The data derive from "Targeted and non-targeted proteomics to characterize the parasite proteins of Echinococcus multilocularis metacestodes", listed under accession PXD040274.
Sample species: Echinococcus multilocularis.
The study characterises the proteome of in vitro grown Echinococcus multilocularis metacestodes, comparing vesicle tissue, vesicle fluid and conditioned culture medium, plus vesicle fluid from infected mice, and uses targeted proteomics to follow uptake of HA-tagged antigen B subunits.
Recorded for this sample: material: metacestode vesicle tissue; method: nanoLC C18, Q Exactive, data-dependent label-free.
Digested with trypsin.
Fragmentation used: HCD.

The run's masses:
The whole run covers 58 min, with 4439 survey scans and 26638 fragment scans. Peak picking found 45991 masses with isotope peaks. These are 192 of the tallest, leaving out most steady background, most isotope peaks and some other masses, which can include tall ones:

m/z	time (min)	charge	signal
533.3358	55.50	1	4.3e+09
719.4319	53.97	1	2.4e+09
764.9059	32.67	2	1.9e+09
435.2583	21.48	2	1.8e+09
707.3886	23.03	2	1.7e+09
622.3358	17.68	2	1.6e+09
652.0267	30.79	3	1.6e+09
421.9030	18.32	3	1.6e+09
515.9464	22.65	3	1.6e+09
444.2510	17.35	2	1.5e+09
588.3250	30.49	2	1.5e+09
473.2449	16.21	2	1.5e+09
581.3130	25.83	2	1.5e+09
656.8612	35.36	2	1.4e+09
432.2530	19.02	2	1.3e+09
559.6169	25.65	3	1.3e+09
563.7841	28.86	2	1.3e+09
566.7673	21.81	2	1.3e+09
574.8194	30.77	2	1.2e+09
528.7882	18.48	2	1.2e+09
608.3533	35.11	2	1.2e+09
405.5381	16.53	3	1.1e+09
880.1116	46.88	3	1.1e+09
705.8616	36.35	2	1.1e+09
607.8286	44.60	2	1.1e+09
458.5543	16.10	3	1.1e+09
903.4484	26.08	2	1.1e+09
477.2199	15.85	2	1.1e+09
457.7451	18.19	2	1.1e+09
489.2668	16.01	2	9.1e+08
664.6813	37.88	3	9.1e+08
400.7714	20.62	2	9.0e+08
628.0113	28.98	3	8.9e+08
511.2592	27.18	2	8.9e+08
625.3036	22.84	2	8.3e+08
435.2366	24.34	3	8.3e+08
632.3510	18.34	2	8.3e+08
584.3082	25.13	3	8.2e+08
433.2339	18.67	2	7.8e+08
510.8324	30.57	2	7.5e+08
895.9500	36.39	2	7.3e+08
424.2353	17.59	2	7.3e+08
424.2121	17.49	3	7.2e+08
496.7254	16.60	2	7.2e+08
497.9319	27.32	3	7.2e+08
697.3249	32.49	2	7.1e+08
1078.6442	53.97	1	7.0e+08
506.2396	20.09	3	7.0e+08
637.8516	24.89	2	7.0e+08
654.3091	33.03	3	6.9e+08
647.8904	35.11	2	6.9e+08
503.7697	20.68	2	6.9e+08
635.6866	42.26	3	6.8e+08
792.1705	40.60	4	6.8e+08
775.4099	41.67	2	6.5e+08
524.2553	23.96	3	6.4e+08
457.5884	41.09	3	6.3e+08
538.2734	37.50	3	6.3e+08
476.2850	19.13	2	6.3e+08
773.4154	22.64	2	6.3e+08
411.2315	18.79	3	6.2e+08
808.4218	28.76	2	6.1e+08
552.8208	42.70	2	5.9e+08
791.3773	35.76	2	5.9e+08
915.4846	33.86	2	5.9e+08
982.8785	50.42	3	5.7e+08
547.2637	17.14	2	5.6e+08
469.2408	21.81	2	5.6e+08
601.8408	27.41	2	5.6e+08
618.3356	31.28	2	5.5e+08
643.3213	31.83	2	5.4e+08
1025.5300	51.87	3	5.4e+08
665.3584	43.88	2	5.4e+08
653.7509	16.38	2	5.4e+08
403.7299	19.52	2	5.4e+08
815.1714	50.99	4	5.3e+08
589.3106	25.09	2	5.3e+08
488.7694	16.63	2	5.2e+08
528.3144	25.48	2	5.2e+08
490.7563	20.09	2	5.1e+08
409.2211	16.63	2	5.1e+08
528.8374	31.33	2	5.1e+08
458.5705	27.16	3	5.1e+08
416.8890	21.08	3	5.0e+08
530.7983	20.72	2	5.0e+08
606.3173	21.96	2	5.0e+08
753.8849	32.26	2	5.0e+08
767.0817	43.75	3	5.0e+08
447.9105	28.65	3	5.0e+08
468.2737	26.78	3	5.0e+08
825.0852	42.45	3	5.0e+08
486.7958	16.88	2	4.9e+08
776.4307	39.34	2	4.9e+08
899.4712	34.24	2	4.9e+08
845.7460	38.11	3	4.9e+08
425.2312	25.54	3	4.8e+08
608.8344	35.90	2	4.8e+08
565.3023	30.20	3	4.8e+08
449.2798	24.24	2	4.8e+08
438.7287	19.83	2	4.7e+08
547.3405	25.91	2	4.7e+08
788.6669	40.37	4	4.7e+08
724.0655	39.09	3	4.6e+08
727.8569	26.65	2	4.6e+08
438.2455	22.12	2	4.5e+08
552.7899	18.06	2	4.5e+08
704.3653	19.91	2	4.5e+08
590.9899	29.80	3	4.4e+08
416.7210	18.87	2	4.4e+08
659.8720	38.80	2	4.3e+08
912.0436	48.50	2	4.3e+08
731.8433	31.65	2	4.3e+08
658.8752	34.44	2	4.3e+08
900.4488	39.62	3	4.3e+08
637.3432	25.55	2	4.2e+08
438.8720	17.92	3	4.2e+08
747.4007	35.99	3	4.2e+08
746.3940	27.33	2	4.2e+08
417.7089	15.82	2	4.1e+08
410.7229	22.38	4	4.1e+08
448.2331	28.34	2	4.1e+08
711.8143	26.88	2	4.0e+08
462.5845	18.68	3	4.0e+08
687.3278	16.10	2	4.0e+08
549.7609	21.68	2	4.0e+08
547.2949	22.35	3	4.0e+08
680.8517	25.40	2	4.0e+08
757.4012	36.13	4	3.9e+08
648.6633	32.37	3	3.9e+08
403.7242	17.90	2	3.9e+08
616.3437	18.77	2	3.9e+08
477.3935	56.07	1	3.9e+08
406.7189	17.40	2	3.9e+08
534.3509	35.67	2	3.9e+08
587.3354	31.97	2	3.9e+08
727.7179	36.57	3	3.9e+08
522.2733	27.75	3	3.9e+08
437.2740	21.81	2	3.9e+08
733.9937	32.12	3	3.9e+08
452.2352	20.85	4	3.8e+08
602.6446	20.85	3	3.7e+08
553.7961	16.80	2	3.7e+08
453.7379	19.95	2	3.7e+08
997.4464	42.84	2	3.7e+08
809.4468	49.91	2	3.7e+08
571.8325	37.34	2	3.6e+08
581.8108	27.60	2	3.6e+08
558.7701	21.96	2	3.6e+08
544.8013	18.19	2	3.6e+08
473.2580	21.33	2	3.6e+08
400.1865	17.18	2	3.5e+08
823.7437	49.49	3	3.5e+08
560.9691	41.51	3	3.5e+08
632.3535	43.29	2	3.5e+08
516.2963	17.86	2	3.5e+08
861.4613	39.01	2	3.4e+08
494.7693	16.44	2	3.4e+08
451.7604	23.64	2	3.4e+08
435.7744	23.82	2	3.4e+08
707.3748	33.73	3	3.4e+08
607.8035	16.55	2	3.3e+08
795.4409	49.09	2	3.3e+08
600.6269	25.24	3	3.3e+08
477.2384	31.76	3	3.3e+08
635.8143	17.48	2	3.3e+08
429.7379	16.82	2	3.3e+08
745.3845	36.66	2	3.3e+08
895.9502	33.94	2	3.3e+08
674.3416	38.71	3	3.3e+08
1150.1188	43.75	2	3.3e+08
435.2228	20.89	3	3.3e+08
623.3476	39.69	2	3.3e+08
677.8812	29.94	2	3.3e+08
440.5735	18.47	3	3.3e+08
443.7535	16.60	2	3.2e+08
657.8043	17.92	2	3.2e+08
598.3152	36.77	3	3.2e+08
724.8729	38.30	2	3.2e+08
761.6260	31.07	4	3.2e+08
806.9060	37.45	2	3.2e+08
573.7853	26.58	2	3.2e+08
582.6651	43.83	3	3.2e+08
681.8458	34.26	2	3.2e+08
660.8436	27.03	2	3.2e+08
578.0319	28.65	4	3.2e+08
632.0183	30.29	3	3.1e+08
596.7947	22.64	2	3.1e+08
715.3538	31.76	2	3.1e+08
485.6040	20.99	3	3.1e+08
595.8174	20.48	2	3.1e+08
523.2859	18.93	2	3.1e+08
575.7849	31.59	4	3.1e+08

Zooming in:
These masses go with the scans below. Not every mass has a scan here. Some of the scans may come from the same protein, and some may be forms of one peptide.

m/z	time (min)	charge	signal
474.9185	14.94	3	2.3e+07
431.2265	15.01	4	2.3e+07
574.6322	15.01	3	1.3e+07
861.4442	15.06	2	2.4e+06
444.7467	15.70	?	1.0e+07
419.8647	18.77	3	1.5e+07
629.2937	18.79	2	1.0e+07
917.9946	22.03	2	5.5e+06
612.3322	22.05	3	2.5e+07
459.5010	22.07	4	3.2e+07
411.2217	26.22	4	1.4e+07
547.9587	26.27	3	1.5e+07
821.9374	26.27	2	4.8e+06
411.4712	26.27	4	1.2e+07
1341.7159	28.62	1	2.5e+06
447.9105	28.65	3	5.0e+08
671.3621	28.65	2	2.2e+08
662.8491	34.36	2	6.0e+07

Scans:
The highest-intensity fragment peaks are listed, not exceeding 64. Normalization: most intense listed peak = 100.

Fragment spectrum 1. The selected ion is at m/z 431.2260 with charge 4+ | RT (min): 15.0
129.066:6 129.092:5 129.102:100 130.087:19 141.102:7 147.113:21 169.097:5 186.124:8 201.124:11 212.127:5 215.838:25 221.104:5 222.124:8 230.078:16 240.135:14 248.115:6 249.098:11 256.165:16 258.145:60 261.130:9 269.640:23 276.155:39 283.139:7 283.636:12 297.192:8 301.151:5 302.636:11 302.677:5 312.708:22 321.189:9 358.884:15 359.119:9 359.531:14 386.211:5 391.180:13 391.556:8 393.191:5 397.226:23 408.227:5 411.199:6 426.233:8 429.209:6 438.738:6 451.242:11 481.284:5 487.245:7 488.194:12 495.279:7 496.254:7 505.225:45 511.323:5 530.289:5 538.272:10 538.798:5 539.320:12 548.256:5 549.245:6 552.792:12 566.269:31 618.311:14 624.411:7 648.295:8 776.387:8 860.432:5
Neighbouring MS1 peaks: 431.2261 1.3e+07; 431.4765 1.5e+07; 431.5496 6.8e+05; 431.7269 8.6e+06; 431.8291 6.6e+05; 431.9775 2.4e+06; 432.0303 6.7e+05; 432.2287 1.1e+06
Possible peptides:
* DGKQHPAKELINDEK | confident, 99%
Protein: Malate dehydrogenase, cytoplasmic (EmuJ_000417100, A0A068Y451)
Interpreted peaks: 147.113 y1+; 276.155 y2+; 391.180 y3+; 505.225 y4+; 618.311 y5+; 860.432 y7+; 530.289 y9++; 386.211 y10+++; 301.151 b3+; 429.209 b4+; 566.269 b5+; 283.636 b5++; 496.254 b9++; 552.792 b10++; 129.102 y1-H2O+; 130.087 y1-NH3+; 258.145 y2-H2O+; 488.194 y4-NH3+; 283.139 b3-H2O+; 411.199 b4-H2O+; 548.256 b5-H2O+; 549.245 b5-NH3+; 487.245 b9-H2O++; 538.272 a5+; 141.102 internal PA-CO; 169.097 internal PA; 186.124 internal GK; 230.078 internal ND; 297.192 internal PAK; 359.119 internal NDE; 426.233 internal PAKE; 451.242 internal GKQH; 539.320 internal PAKEL

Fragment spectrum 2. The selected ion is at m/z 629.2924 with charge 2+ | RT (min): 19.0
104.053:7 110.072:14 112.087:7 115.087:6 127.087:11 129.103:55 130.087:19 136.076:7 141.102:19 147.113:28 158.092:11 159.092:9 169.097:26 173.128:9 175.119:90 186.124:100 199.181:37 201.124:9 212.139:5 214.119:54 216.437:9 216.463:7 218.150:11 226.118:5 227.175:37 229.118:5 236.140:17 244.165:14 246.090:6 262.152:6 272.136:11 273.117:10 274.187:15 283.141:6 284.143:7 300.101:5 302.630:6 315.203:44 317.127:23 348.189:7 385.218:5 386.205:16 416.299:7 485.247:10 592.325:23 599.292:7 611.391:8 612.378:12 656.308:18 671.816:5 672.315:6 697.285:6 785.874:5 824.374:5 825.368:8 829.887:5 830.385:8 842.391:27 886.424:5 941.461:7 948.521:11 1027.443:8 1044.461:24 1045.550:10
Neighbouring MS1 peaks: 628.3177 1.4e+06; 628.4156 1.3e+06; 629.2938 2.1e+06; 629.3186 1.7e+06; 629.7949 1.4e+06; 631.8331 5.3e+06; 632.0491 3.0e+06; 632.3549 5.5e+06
Possible peptides:
* NVCVWGNHSNK | confident, 99%
Protein: Malate dehydrogenase, cytoplasmic (EmuJ_000417100, A0A068Y451)
Interpreted peaks: 147.113 y1+; 348.189 y3+; 485.247 y4+; 599.292 y5+; 656.308 y6+; 842.391 y7+; 941.461 y8+; 1044.461 y9+; 214.119 b2+; 317.127 b3+; 129.103 y1-H2O+; 130.087 y1-NH3+; 824.374 y7-H2O+; 825.368 y7-NH3+; 1027.443 y9-NH3+; 300.101 b3-NH3+; 186.124 a2+; 110.072 immonium H; 159.092 immonium W

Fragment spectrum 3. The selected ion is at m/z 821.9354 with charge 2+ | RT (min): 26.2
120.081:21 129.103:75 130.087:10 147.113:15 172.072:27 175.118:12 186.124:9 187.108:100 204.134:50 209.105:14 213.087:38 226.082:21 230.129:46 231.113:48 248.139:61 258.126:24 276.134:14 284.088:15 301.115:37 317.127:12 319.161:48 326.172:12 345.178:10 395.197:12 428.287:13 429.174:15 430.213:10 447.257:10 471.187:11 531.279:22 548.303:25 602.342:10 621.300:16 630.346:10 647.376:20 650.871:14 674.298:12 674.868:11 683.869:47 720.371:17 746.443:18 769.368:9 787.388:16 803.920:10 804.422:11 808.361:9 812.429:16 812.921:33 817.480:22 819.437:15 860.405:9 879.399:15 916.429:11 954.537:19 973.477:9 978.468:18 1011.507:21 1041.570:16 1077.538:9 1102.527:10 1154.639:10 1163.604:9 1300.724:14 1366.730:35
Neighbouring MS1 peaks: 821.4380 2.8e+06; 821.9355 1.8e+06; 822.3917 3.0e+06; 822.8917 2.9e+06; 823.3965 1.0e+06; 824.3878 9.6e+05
Possible peptides:
* QFPDLSHAVVTKDGK at M+1 | confident, 99%
Protein: Malate dehydrogenase, cytoplasmic (EmuJ_000417100, A0A068Y451)
Interpreted peaks: 147.113 y1+; 204.134 y2+; 319.161 y3+; 447.257 y4+; 548.303 y5+; 647.376 y6+; 746.443 y7+; 817.480 y8+; 954.537 y9+; 1041.570 y10+; 1366.730 y13+; 683.869 y13++; 276.134 b2+; 129.103 y1-H2O+; 130.087 y1-NH3+; 186.124 y2-H2O+; 187.108 y2-NH3+; 531.279 y5-NH3+; 630.346 y6-NH3+; 674.868 y13-H2O++; 258.126 b2-H2O+; 471.187 b4-NH3+; 808.361 b7-NH3+; 879.399 b8-NH3+; 978.468 b9-NH3+; 1077.538 b10-NH3+; 248.139 a2+; 812.429 precursor-H2O++; 812.921 precursor-NH3++; 209.105 internal HA; 213.087 internal PD; 326.172 internal PDL; 345.178 internal TKD; 428.287 internal VVTK; 621.300 internal PDLSHA; 120.081 immonium F

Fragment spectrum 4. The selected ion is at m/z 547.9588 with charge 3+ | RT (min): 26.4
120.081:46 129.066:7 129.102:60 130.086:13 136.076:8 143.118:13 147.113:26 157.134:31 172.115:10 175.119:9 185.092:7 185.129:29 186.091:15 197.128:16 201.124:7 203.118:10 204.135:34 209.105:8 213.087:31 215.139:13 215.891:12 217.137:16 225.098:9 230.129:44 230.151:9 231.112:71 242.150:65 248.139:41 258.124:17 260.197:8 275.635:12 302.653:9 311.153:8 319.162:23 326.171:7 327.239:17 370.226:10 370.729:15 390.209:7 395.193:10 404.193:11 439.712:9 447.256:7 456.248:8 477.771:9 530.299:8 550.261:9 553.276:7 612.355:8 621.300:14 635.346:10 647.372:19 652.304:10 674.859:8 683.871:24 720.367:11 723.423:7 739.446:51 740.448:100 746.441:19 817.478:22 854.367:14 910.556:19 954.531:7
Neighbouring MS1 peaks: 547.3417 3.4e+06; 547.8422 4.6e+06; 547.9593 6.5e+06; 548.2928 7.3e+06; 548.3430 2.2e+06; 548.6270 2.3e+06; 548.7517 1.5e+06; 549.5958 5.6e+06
Possible peptides:
* QFPDLSHAVVTKDGK | confident, 99%
Protein: Malate dehydrogenase, cytoplasmic (EmuJ_000417100, A0A068Y451)
Interpreted peaks: 147.113 y1+; 204.135 y2+; 319.162 y3+; 447.256 y4+; 647.372 y6+; 746.441 y7+; 817.478 y8+; 954.531 y9+; 477.771 y9++; 635.346 y12++; 683.871 y13++; 456.248 y13+++; 129.102 y1-H2O+; 130.086 y1-NH3+; 530.299 y5-H2O+; 674.859 y13-H2O++; 258.124 b2-H2O+; 404.193 b7-H2O++; 439.712 b8-H2O++; 248.139 a2+; 326.171 internal PDL; 550.261 internal PDLSH; 621.300 internal PDLSHA; 120.081 immonium F

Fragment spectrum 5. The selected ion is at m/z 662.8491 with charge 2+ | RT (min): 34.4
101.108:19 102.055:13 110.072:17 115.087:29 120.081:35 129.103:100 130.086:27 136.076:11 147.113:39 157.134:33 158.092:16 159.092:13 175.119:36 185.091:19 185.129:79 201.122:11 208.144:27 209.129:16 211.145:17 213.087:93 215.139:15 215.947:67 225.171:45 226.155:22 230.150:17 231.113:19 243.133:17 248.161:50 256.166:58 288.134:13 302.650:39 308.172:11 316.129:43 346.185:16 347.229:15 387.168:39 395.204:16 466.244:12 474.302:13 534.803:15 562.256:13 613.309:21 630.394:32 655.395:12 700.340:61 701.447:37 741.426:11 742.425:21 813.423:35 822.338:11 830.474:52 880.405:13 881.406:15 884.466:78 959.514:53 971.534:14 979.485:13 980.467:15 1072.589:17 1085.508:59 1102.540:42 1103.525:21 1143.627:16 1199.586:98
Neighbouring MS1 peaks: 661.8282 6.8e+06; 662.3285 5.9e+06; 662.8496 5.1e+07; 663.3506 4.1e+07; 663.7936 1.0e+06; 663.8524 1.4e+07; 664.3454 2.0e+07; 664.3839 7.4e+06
Possible peptides:
* [-17.0265]-QFPDLSHAVVTK | fairly confident, 90%
Protein: Malate dehydrogenase, cytoplasmic (EmuJ_000417100, A0A068Y451)
Interpreted peaks: 147.113 y1+; 248.161 y2+; 347.229 y3+; 741.426 y7+; 129.103 y1-H2O+; 130.086 y1-NH3+; 230.150 y2-H2O+; 231.113 a2+; 101.108 immonium K; 110.072 immonium H; 120.081 immonium F

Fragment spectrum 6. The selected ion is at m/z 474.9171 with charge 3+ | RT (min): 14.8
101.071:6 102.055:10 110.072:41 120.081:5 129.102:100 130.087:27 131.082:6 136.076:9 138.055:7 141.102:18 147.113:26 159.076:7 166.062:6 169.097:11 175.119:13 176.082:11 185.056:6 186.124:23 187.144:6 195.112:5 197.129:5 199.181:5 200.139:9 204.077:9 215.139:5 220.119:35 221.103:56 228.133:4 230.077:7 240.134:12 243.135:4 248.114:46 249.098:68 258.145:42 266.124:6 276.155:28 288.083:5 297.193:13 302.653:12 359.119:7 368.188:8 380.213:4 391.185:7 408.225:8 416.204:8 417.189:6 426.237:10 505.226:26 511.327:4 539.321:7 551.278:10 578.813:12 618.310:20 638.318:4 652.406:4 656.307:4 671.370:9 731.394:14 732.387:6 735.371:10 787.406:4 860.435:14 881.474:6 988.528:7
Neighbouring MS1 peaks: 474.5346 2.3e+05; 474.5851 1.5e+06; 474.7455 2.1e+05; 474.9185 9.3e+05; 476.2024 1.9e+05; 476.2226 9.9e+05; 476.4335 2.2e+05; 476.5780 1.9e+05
Possible peptides:
* QHPAKELINDEK at M+1 | confident, 99%
Protein: Malate dehydrogenase, cytoplasmic (EmuJ_000417100, A0A068Y451)
Interpreted peaks: 147.113 y1+; 276.155 y2+; 391.185 y3+; 505.226 y4+; 618.310 y5+; 731.394 y6+; 860.435 y7+; 988.528 y8+; 578.813 y10++; 266.124 b2+; 638.318 b11++; 129.102 y1-H2O+; 130.087 y1-NH3+; 258.145 y2-H2O+; 248.114 b2-H2O+; 249.098 b2-NH3+; 416.204 b4-H2O+; 417.189 b4-NH3+; 787.406 b7-NH3+; 101.071 a1+; 141.102 internal PA-CO; 169.097 internal PA; 200.139 internal AK; 215.139 internal EL-CO; 228.133 internal IN; 230.077 internal ND; 243.135 internal EL; 297.193 internal PAK; 359.119 internal NDE; 426.237 internal PAKE; 539.321 internal PAKEL; 652.406 internal PAKELI; 102.055 immonium E; 110.072 immonium H

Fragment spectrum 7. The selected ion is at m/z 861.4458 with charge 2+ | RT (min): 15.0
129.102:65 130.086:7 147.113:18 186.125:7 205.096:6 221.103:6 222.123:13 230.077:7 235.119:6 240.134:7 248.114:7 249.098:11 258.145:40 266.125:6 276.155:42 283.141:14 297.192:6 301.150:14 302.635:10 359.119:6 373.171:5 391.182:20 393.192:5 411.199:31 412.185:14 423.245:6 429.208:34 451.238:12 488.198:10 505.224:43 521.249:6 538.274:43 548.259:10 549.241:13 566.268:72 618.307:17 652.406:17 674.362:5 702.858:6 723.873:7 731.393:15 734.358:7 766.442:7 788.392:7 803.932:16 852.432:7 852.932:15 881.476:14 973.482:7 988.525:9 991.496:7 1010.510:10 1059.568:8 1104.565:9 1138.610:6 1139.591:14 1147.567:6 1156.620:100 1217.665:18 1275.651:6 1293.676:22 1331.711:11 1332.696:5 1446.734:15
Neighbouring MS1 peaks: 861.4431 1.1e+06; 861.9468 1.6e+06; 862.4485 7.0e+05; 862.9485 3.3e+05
The same neutral mass as scan 1, at another charge and at about the same time. The peaks in common include that scan's b3+, b4+, b5+, y1+, y2+, y3+, y4+ and y5+.
Possible peptides:
* DGKQHPAKELINDEK | confident, 99%
Protein: Malate dehydrogenase, cytoplasmic (EmuJ_000417100, A0A068Y451)
Interpreted peaks: 147.113 y1+; 276.155 y2+; 391.182 y3+; 505.224 y4+; 618.307 y5+; 731.393 y6+; 988.525 y8+; 1059.568 y9+; 1156.620 y10+; 1293.676 y11+; 803.932 y14++; 301.150 b3+; 429.208 b4+; 566.268 b5+; 734.358 b7+; 991.496 b9+; 1217.665 b11+; 1331.711 b12+; 1446.734 b13+; 723.873 b13++; 788.392 b14++; 129.102 y1-H2O+; 130.086 y1-NH3+; 258.145 y2-H2O+; 373.171 y3-H2O+; 488.198 y4-NH3+; 1138.610 y10-H2O+; 1139.591 y10-NH3+; 702.858 y12-NH3++; 283.141 b3-H2O+; 411.199 b4-H2O+; 412.185 b4-NH3+; 548.259 b5-H2O+; 549.241 b5-NH3+; 973.482 b9-H2O+; 538.274 a5+; 852.432 precursor-H2O++; 852.932 precursor-NH3++; 186.125 internal GK; 230.077 internal ND; 235.119 internal HP; 266.125 internal QH; 297.192 internal PAK; 359.119 internal NDE; 451.238 internal GKQH; 652.406 internal PAKELI

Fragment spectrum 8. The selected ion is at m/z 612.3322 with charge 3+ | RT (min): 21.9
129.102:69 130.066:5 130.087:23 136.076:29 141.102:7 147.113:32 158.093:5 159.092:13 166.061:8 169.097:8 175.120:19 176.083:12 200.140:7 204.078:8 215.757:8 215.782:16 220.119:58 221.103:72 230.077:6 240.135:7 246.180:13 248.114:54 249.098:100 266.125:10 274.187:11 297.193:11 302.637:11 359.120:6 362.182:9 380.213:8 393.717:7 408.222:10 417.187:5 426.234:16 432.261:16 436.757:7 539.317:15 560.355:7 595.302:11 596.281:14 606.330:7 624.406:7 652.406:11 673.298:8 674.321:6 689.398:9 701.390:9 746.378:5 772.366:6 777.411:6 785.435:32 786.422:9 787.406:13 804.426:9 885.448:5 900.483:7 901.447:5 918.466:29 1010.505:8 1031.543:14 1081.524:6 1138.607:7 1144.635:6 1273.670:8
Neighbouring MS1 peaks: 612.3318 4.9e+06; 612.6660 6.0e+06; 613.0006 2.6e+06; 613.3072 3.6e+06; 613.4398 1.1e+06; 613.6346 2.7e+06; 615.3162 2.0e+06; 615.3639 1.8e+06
Possible peptides:
* QHPAKELINDEKWVK | confident, 99%
Protein: Malate dehydrogenase, cytoplasmic (EmuJ_000417100, A0A068Y451)
Interpreted peaks: 147.113 y1+; 246.180 y2+; 432.261 y3+; 560.355 y4+; 689.398 y5+; 918.466 y7+; 1144.635 y9+; 1273.670 y10+; 701.390 y11++; 785.435 y13++; 266.125 b2+; 129.102 y1-H2O+; 130.087 y1-NH3+; 901.447 y7-NH3+; 248.114 b2-H2O+; 249.098 b2-NH3+; 417.187 b4-NH3+; 674.321 b6-NH3+; 786.422 b7-H2O+; 787.406 b7-NH3+; 393.717 b7-H2O++; 606.330 precursor-H2O+++; 141.102 internal PA-CO; 169.097 internal PA; 200.140 internal AK; 230.077 internal ND; 297.193 internal PAK; 359.120 internal NDE; 426.234 internal PAKE; 539.317 internal PAKEL; 652.406 internal PAKELI; 159.092 immonium W

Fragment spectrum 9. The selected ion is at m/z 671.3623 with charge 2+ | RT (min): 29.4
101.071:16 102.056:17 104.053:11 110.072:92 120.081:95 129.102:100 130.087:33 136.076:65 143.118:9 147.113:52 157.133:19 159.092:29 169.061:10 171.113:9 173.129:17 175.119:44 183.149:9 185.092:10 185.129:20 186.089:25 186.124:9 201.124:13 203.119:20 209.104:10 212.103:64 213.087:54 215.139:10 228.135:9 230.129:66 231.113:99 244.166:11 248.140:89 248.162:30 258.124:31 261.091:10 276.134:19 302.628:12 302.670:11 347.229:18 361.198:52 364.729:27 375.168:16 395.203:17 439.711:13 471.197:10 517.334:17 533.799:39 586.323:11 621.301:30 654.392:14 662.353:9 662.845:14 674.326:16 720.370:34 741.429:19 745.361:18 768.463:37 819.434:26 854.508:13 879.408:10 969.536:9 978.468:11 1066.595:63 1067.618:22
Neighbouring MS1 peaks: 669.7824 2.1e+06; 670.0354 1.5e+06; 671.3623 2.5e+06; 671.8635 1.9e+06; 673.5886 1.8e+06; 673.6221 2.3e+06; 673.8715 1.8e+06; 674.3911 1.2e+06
Against scan 5, the neutral mass is about 17.03 Da heavier. Recurring here: that scan's y1+, y2+, y3+ and y7+.
Possible peptides:
* QFPDLSHAVVTK | confident, 99%
Protein: Malate dehydrogenase, cytoplasmic (EmuJ_000417100, A0A068Y451)
Interpreted peaks: 147.113 y1+; 248.162 y2+; 347.229 y3+; 517.334 y5+; 654.392 y6+; 741.429 y7+; 854.508 y8+; 969.536 y9+; 1066.595 y10+; 533.799 y10++; 276.134 b2+; 129.102 y1-H2O+; 130.087 y1-NH3+; 258.124 b2-H2O+; 439.711 b8-H2O++; 978.468 b9-NH3+; 101.071 a1+; 248.140 a2+; 662.353 precursor-H2O++; 662.845 precursor-NH3++; 395.203 internal SHAV; 621.301 internal PDLSHA; 110.072 immonium H; 120.081 immonium F

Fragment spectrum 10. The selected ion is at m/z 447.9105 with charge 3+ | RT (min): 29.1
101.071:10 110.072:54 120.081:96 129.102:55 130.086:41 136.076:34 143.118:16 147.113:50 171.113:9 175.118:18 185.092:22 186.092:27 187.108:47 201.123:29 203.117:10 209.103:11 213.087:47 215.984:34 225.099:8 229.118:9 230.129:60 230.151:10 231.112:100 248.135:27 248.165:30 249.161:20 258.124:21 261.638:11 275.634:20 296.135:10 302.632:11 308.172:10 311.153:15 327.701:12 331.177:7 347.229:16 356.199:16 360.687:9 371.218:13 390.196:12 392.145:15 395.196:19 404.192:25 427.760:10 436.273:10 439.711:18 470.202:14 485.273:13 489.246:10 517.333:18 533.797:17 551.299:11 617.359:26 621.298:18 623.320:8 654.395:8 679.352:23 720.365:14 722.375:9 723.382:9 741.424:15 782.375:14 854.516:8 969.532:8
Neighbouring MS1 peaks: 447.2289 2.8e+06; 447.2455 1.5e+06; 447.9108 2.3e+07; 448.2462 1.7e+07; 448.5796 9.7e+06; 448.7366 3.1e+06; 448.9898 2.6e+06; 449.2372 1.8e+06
The same neutral mass as scan 9, at another charge and at about the same time. Shared peaks include scan 9's y2+, y3+, y5+, y6+, y7+, y8+, y9+ and y10++.
Possible peptides:
* QFPDLSHAVVTK | confident, 99%
Protein: Malate dehydrogenase, cytoplasmic (EmuJ_000417100, A0A068Y451)
Interpreted peaks: 147.113 y1+; 248.165 y2+; 347.229 y3+; 517.333 y5+; 654.395 y6+; 327.701 y6++; 741.424 y7+; 371.218 y7++; 854.516 y8+; 427.760 y8++; 969.532 y9+; 485.273 y9++; 533.797 y10++; 356.199 y10+++; 129.102 y1-H2O+; 130.086 y1-NH3+; 230.151 y2-H2O+; 258.124 b2-H2O+; 470.202 b4-H2O+; 404.192 b7-H2O++; 439.711 b8-H2O++; 489.246 b9-H2O++; 101.071 a1+; 248.135 a2+; 296.135 internal SHA; 308.172 internal HAV; 621.298 internal PDLSHA; 110.072 immonium H; 120.081 immonium F

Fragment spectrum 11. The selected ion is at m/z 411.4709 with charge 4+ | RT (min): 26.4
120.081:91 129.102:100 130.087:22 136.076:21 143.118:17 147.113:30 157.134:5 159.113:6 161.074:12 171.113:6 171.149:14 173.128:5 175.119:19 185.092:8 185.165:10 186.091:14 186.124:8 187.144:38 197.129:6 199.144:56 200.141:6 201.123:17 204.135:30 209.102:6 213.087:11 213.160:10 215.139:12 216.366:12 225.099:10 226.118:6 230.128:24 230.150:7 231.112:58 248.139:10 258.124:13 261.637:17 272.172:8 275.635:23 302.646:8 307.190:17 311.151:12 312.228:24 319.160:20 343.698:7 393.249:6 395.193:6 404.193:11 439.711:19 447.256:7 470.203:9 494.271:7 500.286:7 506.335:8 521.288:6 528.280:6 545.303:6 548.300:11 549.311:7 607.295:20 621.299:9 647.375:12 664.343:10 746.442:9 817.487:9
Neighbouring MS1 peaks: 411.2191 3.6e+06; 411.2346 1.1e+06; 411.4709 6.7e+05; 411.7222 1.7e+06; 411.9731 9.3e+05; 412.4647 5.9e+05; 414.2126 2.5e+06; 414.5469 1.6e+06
Possible peptides:
* QFPDLSHAVVTKDGK at M+1 | confident, 99%
Protein: Malate dehydrogenase, cytoplasmic (EmuJ_000417100, A0A068Y451)
Interpreted peaks: 147.113 y1+; 204.135 y2+; 319.160 y3+; 447.256 y4+; 548.300 y5+; 647.375 y6+; 746.442 y7+; 817.487 y8+; 521.288 y10++; 129.102 y1-H2O+; 130.087 y1-NH3+; 186.124 y2-H2O+; 258.124 b2-H2O+; 470.203 b4-H2O+; 404.193 b7-H2O++; 439.711 b8-H2O++; 248.139 a2+; 621.299 internal PDLSHA; 120.081 immonium F

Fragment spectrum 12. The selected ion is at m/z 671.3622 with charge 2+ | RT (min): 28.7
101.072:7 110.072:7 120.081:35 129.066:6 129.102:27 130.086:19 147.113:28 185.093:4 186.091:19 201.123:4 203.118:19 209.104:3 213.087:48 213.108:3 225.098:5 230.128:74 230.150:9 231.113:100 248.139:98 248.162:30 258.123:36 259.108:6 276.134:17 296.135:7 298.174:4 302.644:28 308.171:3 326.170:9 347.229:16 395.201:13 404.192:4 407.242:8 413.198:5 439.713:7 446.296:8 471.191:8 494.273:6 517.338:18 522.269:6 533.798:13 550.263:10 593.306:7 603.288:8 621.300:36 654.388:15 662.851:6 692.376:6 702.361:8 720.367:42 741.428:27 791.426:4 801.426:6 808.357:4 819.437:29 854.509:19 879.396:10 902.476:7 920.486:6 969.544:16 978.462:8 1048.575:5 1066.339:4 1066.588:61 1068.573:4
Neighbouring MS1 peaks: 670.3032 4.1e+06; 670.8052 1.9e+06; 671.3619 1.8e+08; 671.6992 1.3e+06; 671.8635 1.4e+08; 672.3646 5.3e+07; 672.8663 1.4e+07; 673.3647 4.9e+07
The same neutral mass as scan 10, at another charge and at about the same time. The peaks in common include scan 10's y2+, y3+, y5+, y6+, y7+, y8+, y9+ and y10++.
Possible peptides:
* QFPDLSHAVVTK | confident, 99%
Protein: Malate dehydrogenase, cytoplasmic (EmuJ_000417100, A0A068Y451)
Interpreted peaks: 147.113 y1+; 248.162 y2+; 347.229 y3+; 446.296 y4+; 517.338 y5+; 654.388 y6+; 741.428 y7+; 854.509 y8+; 969.544 y9+; 1066.588 y10+; 533.798 y10++; 276.134 b2+; 413.198 b7++; 129.102 y1-H2O+; 130.086 y1-NH3+; 230.150 y2-H2O+; 1048.575 y10-H2O+; 258.123 b2-H2O+; 259.108 b2-NH3+; 471.191 b4-NH3+; 808.357 b7-NH3+; 404.192 b7-H2O++; 879.396 b8-NH3+; 439.713 b8-H2O++; 978.462 b9-NH3+; 101.072 a1+; 248.139 a2+; 662.851 precursor-NH3++; 185.093 internal PD-CO; 201.123 internal LS; 209.104 internal HA; 213.087 internal PD; 225.098 internal SH; 296.135 internal SHA; 308.171 internal HAV; 326.170 internal PDL; 395.201 internal SHAV; 407.242 internal HAVV; 550.263 internal PDLSH; 621.300 internal PDLSHA; 110.072 immonium H; 120.081 immonium F

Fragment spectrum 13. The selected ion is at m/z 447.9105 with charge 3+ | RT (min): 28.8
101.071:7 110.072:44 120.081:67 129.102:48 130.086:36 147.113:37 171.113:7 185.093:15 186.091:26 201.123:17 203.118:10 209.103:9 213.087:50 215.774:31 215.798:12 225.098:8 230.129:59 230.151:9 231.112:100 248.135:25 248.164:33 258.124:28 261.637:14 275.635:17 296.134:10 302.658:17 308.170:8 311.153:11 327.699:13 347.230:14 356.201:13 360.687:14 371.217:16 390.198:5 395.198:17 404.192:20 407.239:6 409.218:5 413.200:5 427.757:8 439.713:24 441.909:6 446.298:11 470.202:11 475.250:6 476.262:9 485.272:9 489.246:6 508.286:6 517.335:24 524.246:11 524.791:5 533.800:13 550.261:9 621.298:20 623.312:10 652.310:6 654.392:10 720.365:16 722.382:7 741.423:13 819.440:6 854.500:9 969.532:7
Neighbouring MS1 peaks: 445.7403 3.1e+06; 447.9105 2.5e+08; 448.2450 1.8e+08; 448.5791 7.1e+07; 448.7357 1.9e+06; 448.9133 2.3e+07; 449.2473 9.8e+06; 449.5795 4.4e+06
The same precursor as scan 10 and at about the same time. Recurring here: scan 10's y7+, y7++, y8+, y8++, y9+, y9++, y10++ and y10+++.
Possible peptides:
* QFPDLSHAVVTK | confident, 99%
Protein: Malate dehydrogenase, cytoplasmic (EmuJ_000417100, A0A068Y451)
Interpreted peaks: 147.113 y1+; 248.164 y2+; 347.230 y3+; 446.298 y4+; 517.335 y5+; 654.392 y6+; 327.699 y6++; 741.423 y7+; 371.217 y7++; 854.500 y8+; 427.757 y8++; 969.532 y9+; 485.272 y9++; 533.800 y10++; 356.201 y10+++; 413.200 b7++; 129.102 y1-H2O+; 130.086 y1-NH3+; 230.151 y2-H2O+; 476.262 y9-H2O++; 524.791 y10-H2O++; 258.124 b2-H2O+; 470.202 b4-H2O+; 404.192 b7-H2O++; 439.713 b8-H2O++; 489.246 b9-H2O++; 101.071 a1+; 248.135 a2+; 441.909 precursor-H2O+++; 171.113 internal AV; 185.093 internal PD-CO; 201.123 internal LS; 209.103 internal HA; 213.087 internal PD; 225.098 internal SH; 296.134 internal SHA; 308.170 internal HAV; 407.239 internal HAVV; 409.218 internal LSHA; 550.261 internal PDLSH; 621.298 internal PDLSHA; 110.072 immonium H; 120.081 immonium F

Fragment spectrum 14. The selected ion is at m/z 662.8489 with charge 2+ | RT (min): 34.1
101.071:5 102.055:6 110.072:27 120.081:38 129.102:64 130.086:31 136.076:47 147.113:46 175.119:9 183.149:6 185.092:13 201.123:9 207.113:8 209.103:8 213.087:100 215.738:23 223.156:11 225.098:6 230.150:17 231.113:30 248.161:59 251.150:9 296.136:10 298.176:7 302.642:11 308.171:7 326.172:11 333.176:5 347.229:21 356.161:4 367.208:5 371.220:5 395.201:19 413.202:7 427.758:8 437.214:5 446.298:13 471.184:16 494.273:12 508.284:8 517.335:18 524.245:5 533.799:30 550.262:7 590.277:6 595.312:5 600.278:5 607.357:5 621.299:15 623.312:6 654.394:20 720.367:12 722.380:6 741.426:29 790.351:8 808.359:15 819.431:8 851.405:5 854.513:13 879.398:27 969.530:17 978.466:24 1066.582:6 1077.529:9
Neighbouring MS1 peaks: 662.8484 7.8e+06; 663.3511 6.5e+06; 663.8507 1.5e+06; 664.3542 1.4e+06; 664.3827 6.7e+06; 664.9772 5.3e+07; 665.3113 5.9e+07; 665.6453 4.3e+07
The same precursor as scan 5 and at about the same time. The peaks in common include that scan's y1+, y2+, y3+ and y7+.
Possible peptides:
* [-17.0265]-QFPDLSHAVVTK | confident, 99%
Protein: Malate dehydrogenase, cytoplasmic (EmuJ_000417100, A0A068Y451)
Interpreted peaks: 147.113 y1+; 248.161 y2+; 347.229 y3+; 446.298 y4+; 517.335 y5+; 654.394 y6+; 741.426 y7+; 371.220 y7++; 854.513 y8+; 427.758 y8++; 969.530 y9+; 1066.582 y10+; 533.799 y10++; 356.161 b3+; 471.184 b4+; 808.359 b7+; 879.398 b8+; 978.466 b9+; 1077.529 b10+; 129.102 y1-H2O+; 130.086 y1-NH3+; 230.150 y2-H2O+; 790.351 b7-H2O+; 231.113 a2+; 851.405 a8+; 185.092 internal PD-CO; 201.123 internal LS; 209.103 internal HA; 213.087 internal PD; 225.098 internal SH; 296.136 internal SHA; 308.171 internal HAV; 326.172 internal PDL; 395.201 internal SHAV; 413.202 internal PDLS; 550.262 internal PDLSH; 621.299 internal PDLSHA; 101.071 immonium Q; 110.072 immonium H; 120.081 immonium F

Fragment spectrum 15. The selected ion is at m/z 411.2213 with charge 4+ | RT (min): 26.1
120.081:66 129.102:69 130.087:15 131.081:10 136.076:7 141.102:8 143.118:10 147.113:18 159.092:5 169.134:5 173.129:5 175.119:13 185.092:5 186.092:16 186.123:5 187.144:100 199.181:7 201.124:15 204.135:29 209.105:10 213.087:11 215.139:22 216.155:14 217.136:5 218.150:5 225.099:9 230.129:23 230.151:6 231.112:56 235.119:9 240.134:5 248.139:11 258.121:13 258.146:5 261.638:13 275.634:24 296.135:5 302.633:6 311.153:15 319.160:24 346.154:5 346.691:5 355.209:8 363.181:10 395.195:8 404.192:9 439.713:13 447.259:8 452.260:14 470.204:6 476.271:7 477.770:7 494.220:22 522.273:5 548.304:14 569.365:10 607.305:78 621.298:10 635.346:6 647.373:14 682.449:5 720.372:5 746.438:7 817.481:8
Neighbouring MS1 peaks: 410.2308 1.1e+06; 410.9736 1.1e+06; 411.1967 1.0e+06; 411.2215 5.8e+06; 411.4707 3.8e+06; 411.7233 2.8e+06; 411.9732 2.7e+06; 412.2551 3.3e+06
Same neutral mass as scan 4, at another charge and at about the same time. Recurring here: scan 4's y2+, y3+, y4+, y6+, y7+, y8+, y9++ and y12++.
Possible peptides:
* QFPDLSHAVVTKDGK | confident, 99%
Protein: Malate dehydrogenase, cytoplasmic (EmuJ_000417100, A0A068Y451)
Interpreted peaks: 147.113 y1+; 204.135 y2+; 319.160 y3+; 447.259 y4+; 548.304 y5+; 647.373 y6+; 746.438 y7+; 817.481 y8+; 477.770 y9++; 635.346 y12++; 129.102 y1-H2O+; 130.087 y1-NH3+; 186.123 y2-H2O+; 258.121 b2-H2O+; 470.204 b4-H2O+; 404.192 b7-H2O++; 439.713 b8-H2O++; 248.139 a2+; 296.135 internal SHA; 621.298 internal PDLSHA; 120.081 immonium F

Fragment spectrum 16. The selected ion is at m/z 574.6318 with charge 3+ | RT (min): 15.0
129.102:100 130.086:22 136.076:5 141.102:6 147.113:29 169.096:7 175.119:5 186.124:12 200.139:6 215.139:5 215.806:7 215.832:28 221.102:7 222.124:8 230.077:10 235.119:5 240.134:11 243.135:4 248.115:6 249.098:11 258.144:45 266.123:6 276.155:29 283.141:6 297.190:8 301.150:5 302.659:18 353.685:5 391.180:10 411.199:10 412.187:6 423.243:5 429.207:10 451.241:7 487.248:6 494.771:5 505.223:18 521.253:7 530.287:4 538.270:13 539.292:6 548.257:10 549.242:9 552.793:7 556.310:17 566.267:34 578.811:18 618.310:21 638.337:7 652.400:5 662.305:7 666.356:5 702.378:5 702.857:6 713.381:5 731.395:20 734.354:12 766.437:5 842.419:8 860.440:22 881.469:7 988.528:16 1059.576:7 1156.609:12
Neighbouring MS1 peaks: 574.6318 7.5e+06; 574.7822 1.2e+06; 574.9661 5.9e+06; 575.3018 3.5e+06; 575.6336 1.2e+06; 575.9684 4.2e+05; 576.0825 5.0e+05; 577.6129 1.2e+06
The same neutral mass as scan 1, at another charge and at about the same time. The peaks in common include scan 1's b10++, y1+, y2+, y3+, y4+, y5+, y7+ and y9++.
Possible peptides:
* DGKQHPAKELINDEK | confident, 99%
Protein: Malate dehydrogenase, cytoplasmic (EmuJ_000417100, A0A068Y451)
Interpreted peaks: 147.113 y1+; 276.155 y2+; 391.180 y3+; 505.223 y4+; 618.310 y5+; 731.395 y6+; 860.440 y7+; 988.528 y8+; 494.771 y8++; 1059.576 y9+; 530.287 y9++; 1156.609 y10+; 578.811 y10++; 301.150 b3+; 429.207 b4+; 566.267 b5+; 734.354 b7+; 552.793 b10++; 666.356 b12++; 129.102 y1-H2O+; 130.086 y1-NH3+; 258.144 y2-H2O+; 713.381 y6-H2O+; 842.419 y7-H2O+; 638.337 y11-H2O++; 702.857 y12-NH3++; 283.141 b3-H2O+; 411.199 b4-H2O+; 412.187 b4-NH3+; 548.257 b5-H2O+; 549.242 b5-NH3+; 487.248 b9-H2O++; 538.270 a5+; 141.102 internal PA-CO; 169.096 internal PA; 186.124 internal GK; 200.139 internal AK; 215.139 internal EL-CO; 230.077 internal ND; 235.119 internal HP; 243.135 internal EL; 266.123 internal QH; 297.190 internal PAK; 451.241 internal GKQH; 652.400 internal PAKELI

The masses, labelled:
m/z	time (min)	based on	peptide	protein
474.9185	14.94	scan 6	QHPAKELINDEK at M+1	Malate dehydrogenase, cytoplasmic (A0A068Y451)
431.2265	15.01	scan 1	DGKQHPAKELINDEK	Malate dehydrogenase, cytoplasmic (A0A068Y451)
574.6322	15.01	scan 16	DGKQHPAKELINDEK	Malate dehydrogenase, cytoplasmic (A0A068Y451)
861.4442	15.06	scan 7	DGKQHPAKELINDEK	Malate dehydrogenase, cytoplasmic (A0A068Y451)
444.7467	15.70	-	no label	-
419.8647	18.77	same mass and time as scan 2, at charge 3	NVCVWGNHSNK	Malate dehydrogenase, cytoplasmic (A0A068Y451)
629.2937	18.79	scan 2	NVCVWGNHSNK	Malate dehydrogenase, cytoplasmic (A0A068Y451)
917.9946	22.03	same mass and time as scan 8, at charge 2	QHPAKELINDEKWVK	Malate dehydrogenase, cytoplasmic (A0A068Y451)
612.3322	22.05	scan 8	QHPAKELINDEKWVK	Malate dehydrogenase, cytoplasmic (A0A068Y451)
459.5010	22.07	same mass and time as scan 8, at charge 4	QHPAKELINDEKWVK	Malate dehydrogenase, cytoplasmic (A0A068Y451)
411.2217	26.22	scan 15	QFPDLSHAVVTKDGK	Malate dehydrogenase, cytoplasmic (A0A068Y451)
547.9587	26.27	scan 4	QFPDLSHAVVTKDGK	Malate dehydrogenase, cytoplasmic (A0A068Y451)
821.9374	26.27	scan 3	QFPDLSHAVVTKDGK at M+1	Malate dehydrogenase, cytoplasmic (A0A068Y451)
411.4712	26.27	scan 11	QFPDLSHAVVTKDGK at M+1	Malate dehydrogenase, cytoplasmic (A0A068Y451)
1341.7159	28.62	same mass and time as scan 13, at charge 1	QFPDLSHAVVTK	Malate dehydrogenase, cytoplasmic (A0A068Y451)
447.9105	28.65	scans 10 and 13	QFPDLSHAVVTK	Malate dehydrogenase, cytoplasmic (A0A068Y451)
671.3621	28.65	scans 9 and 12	QFPDLSHAVVTK	Malate dehydrogenase, cytoplasmic (A0A068Y451)
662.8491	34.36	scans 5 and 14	[-17.0265]-QFPDLSHAVVTK	Malate dehydrogenase, cytoplasmic (A0A068Y451)

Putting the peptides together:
- Scans 1, 2, 3, 4, 5, 6, 7, 8, 9, 10, 11, 12, 13, 14, 15 and 16: 6 peptides of Malate dehydrogenase, cytoplasmic (EmuJ_000417100, A0A068Y451). These scans cover residues 180-220 of its 332 residues.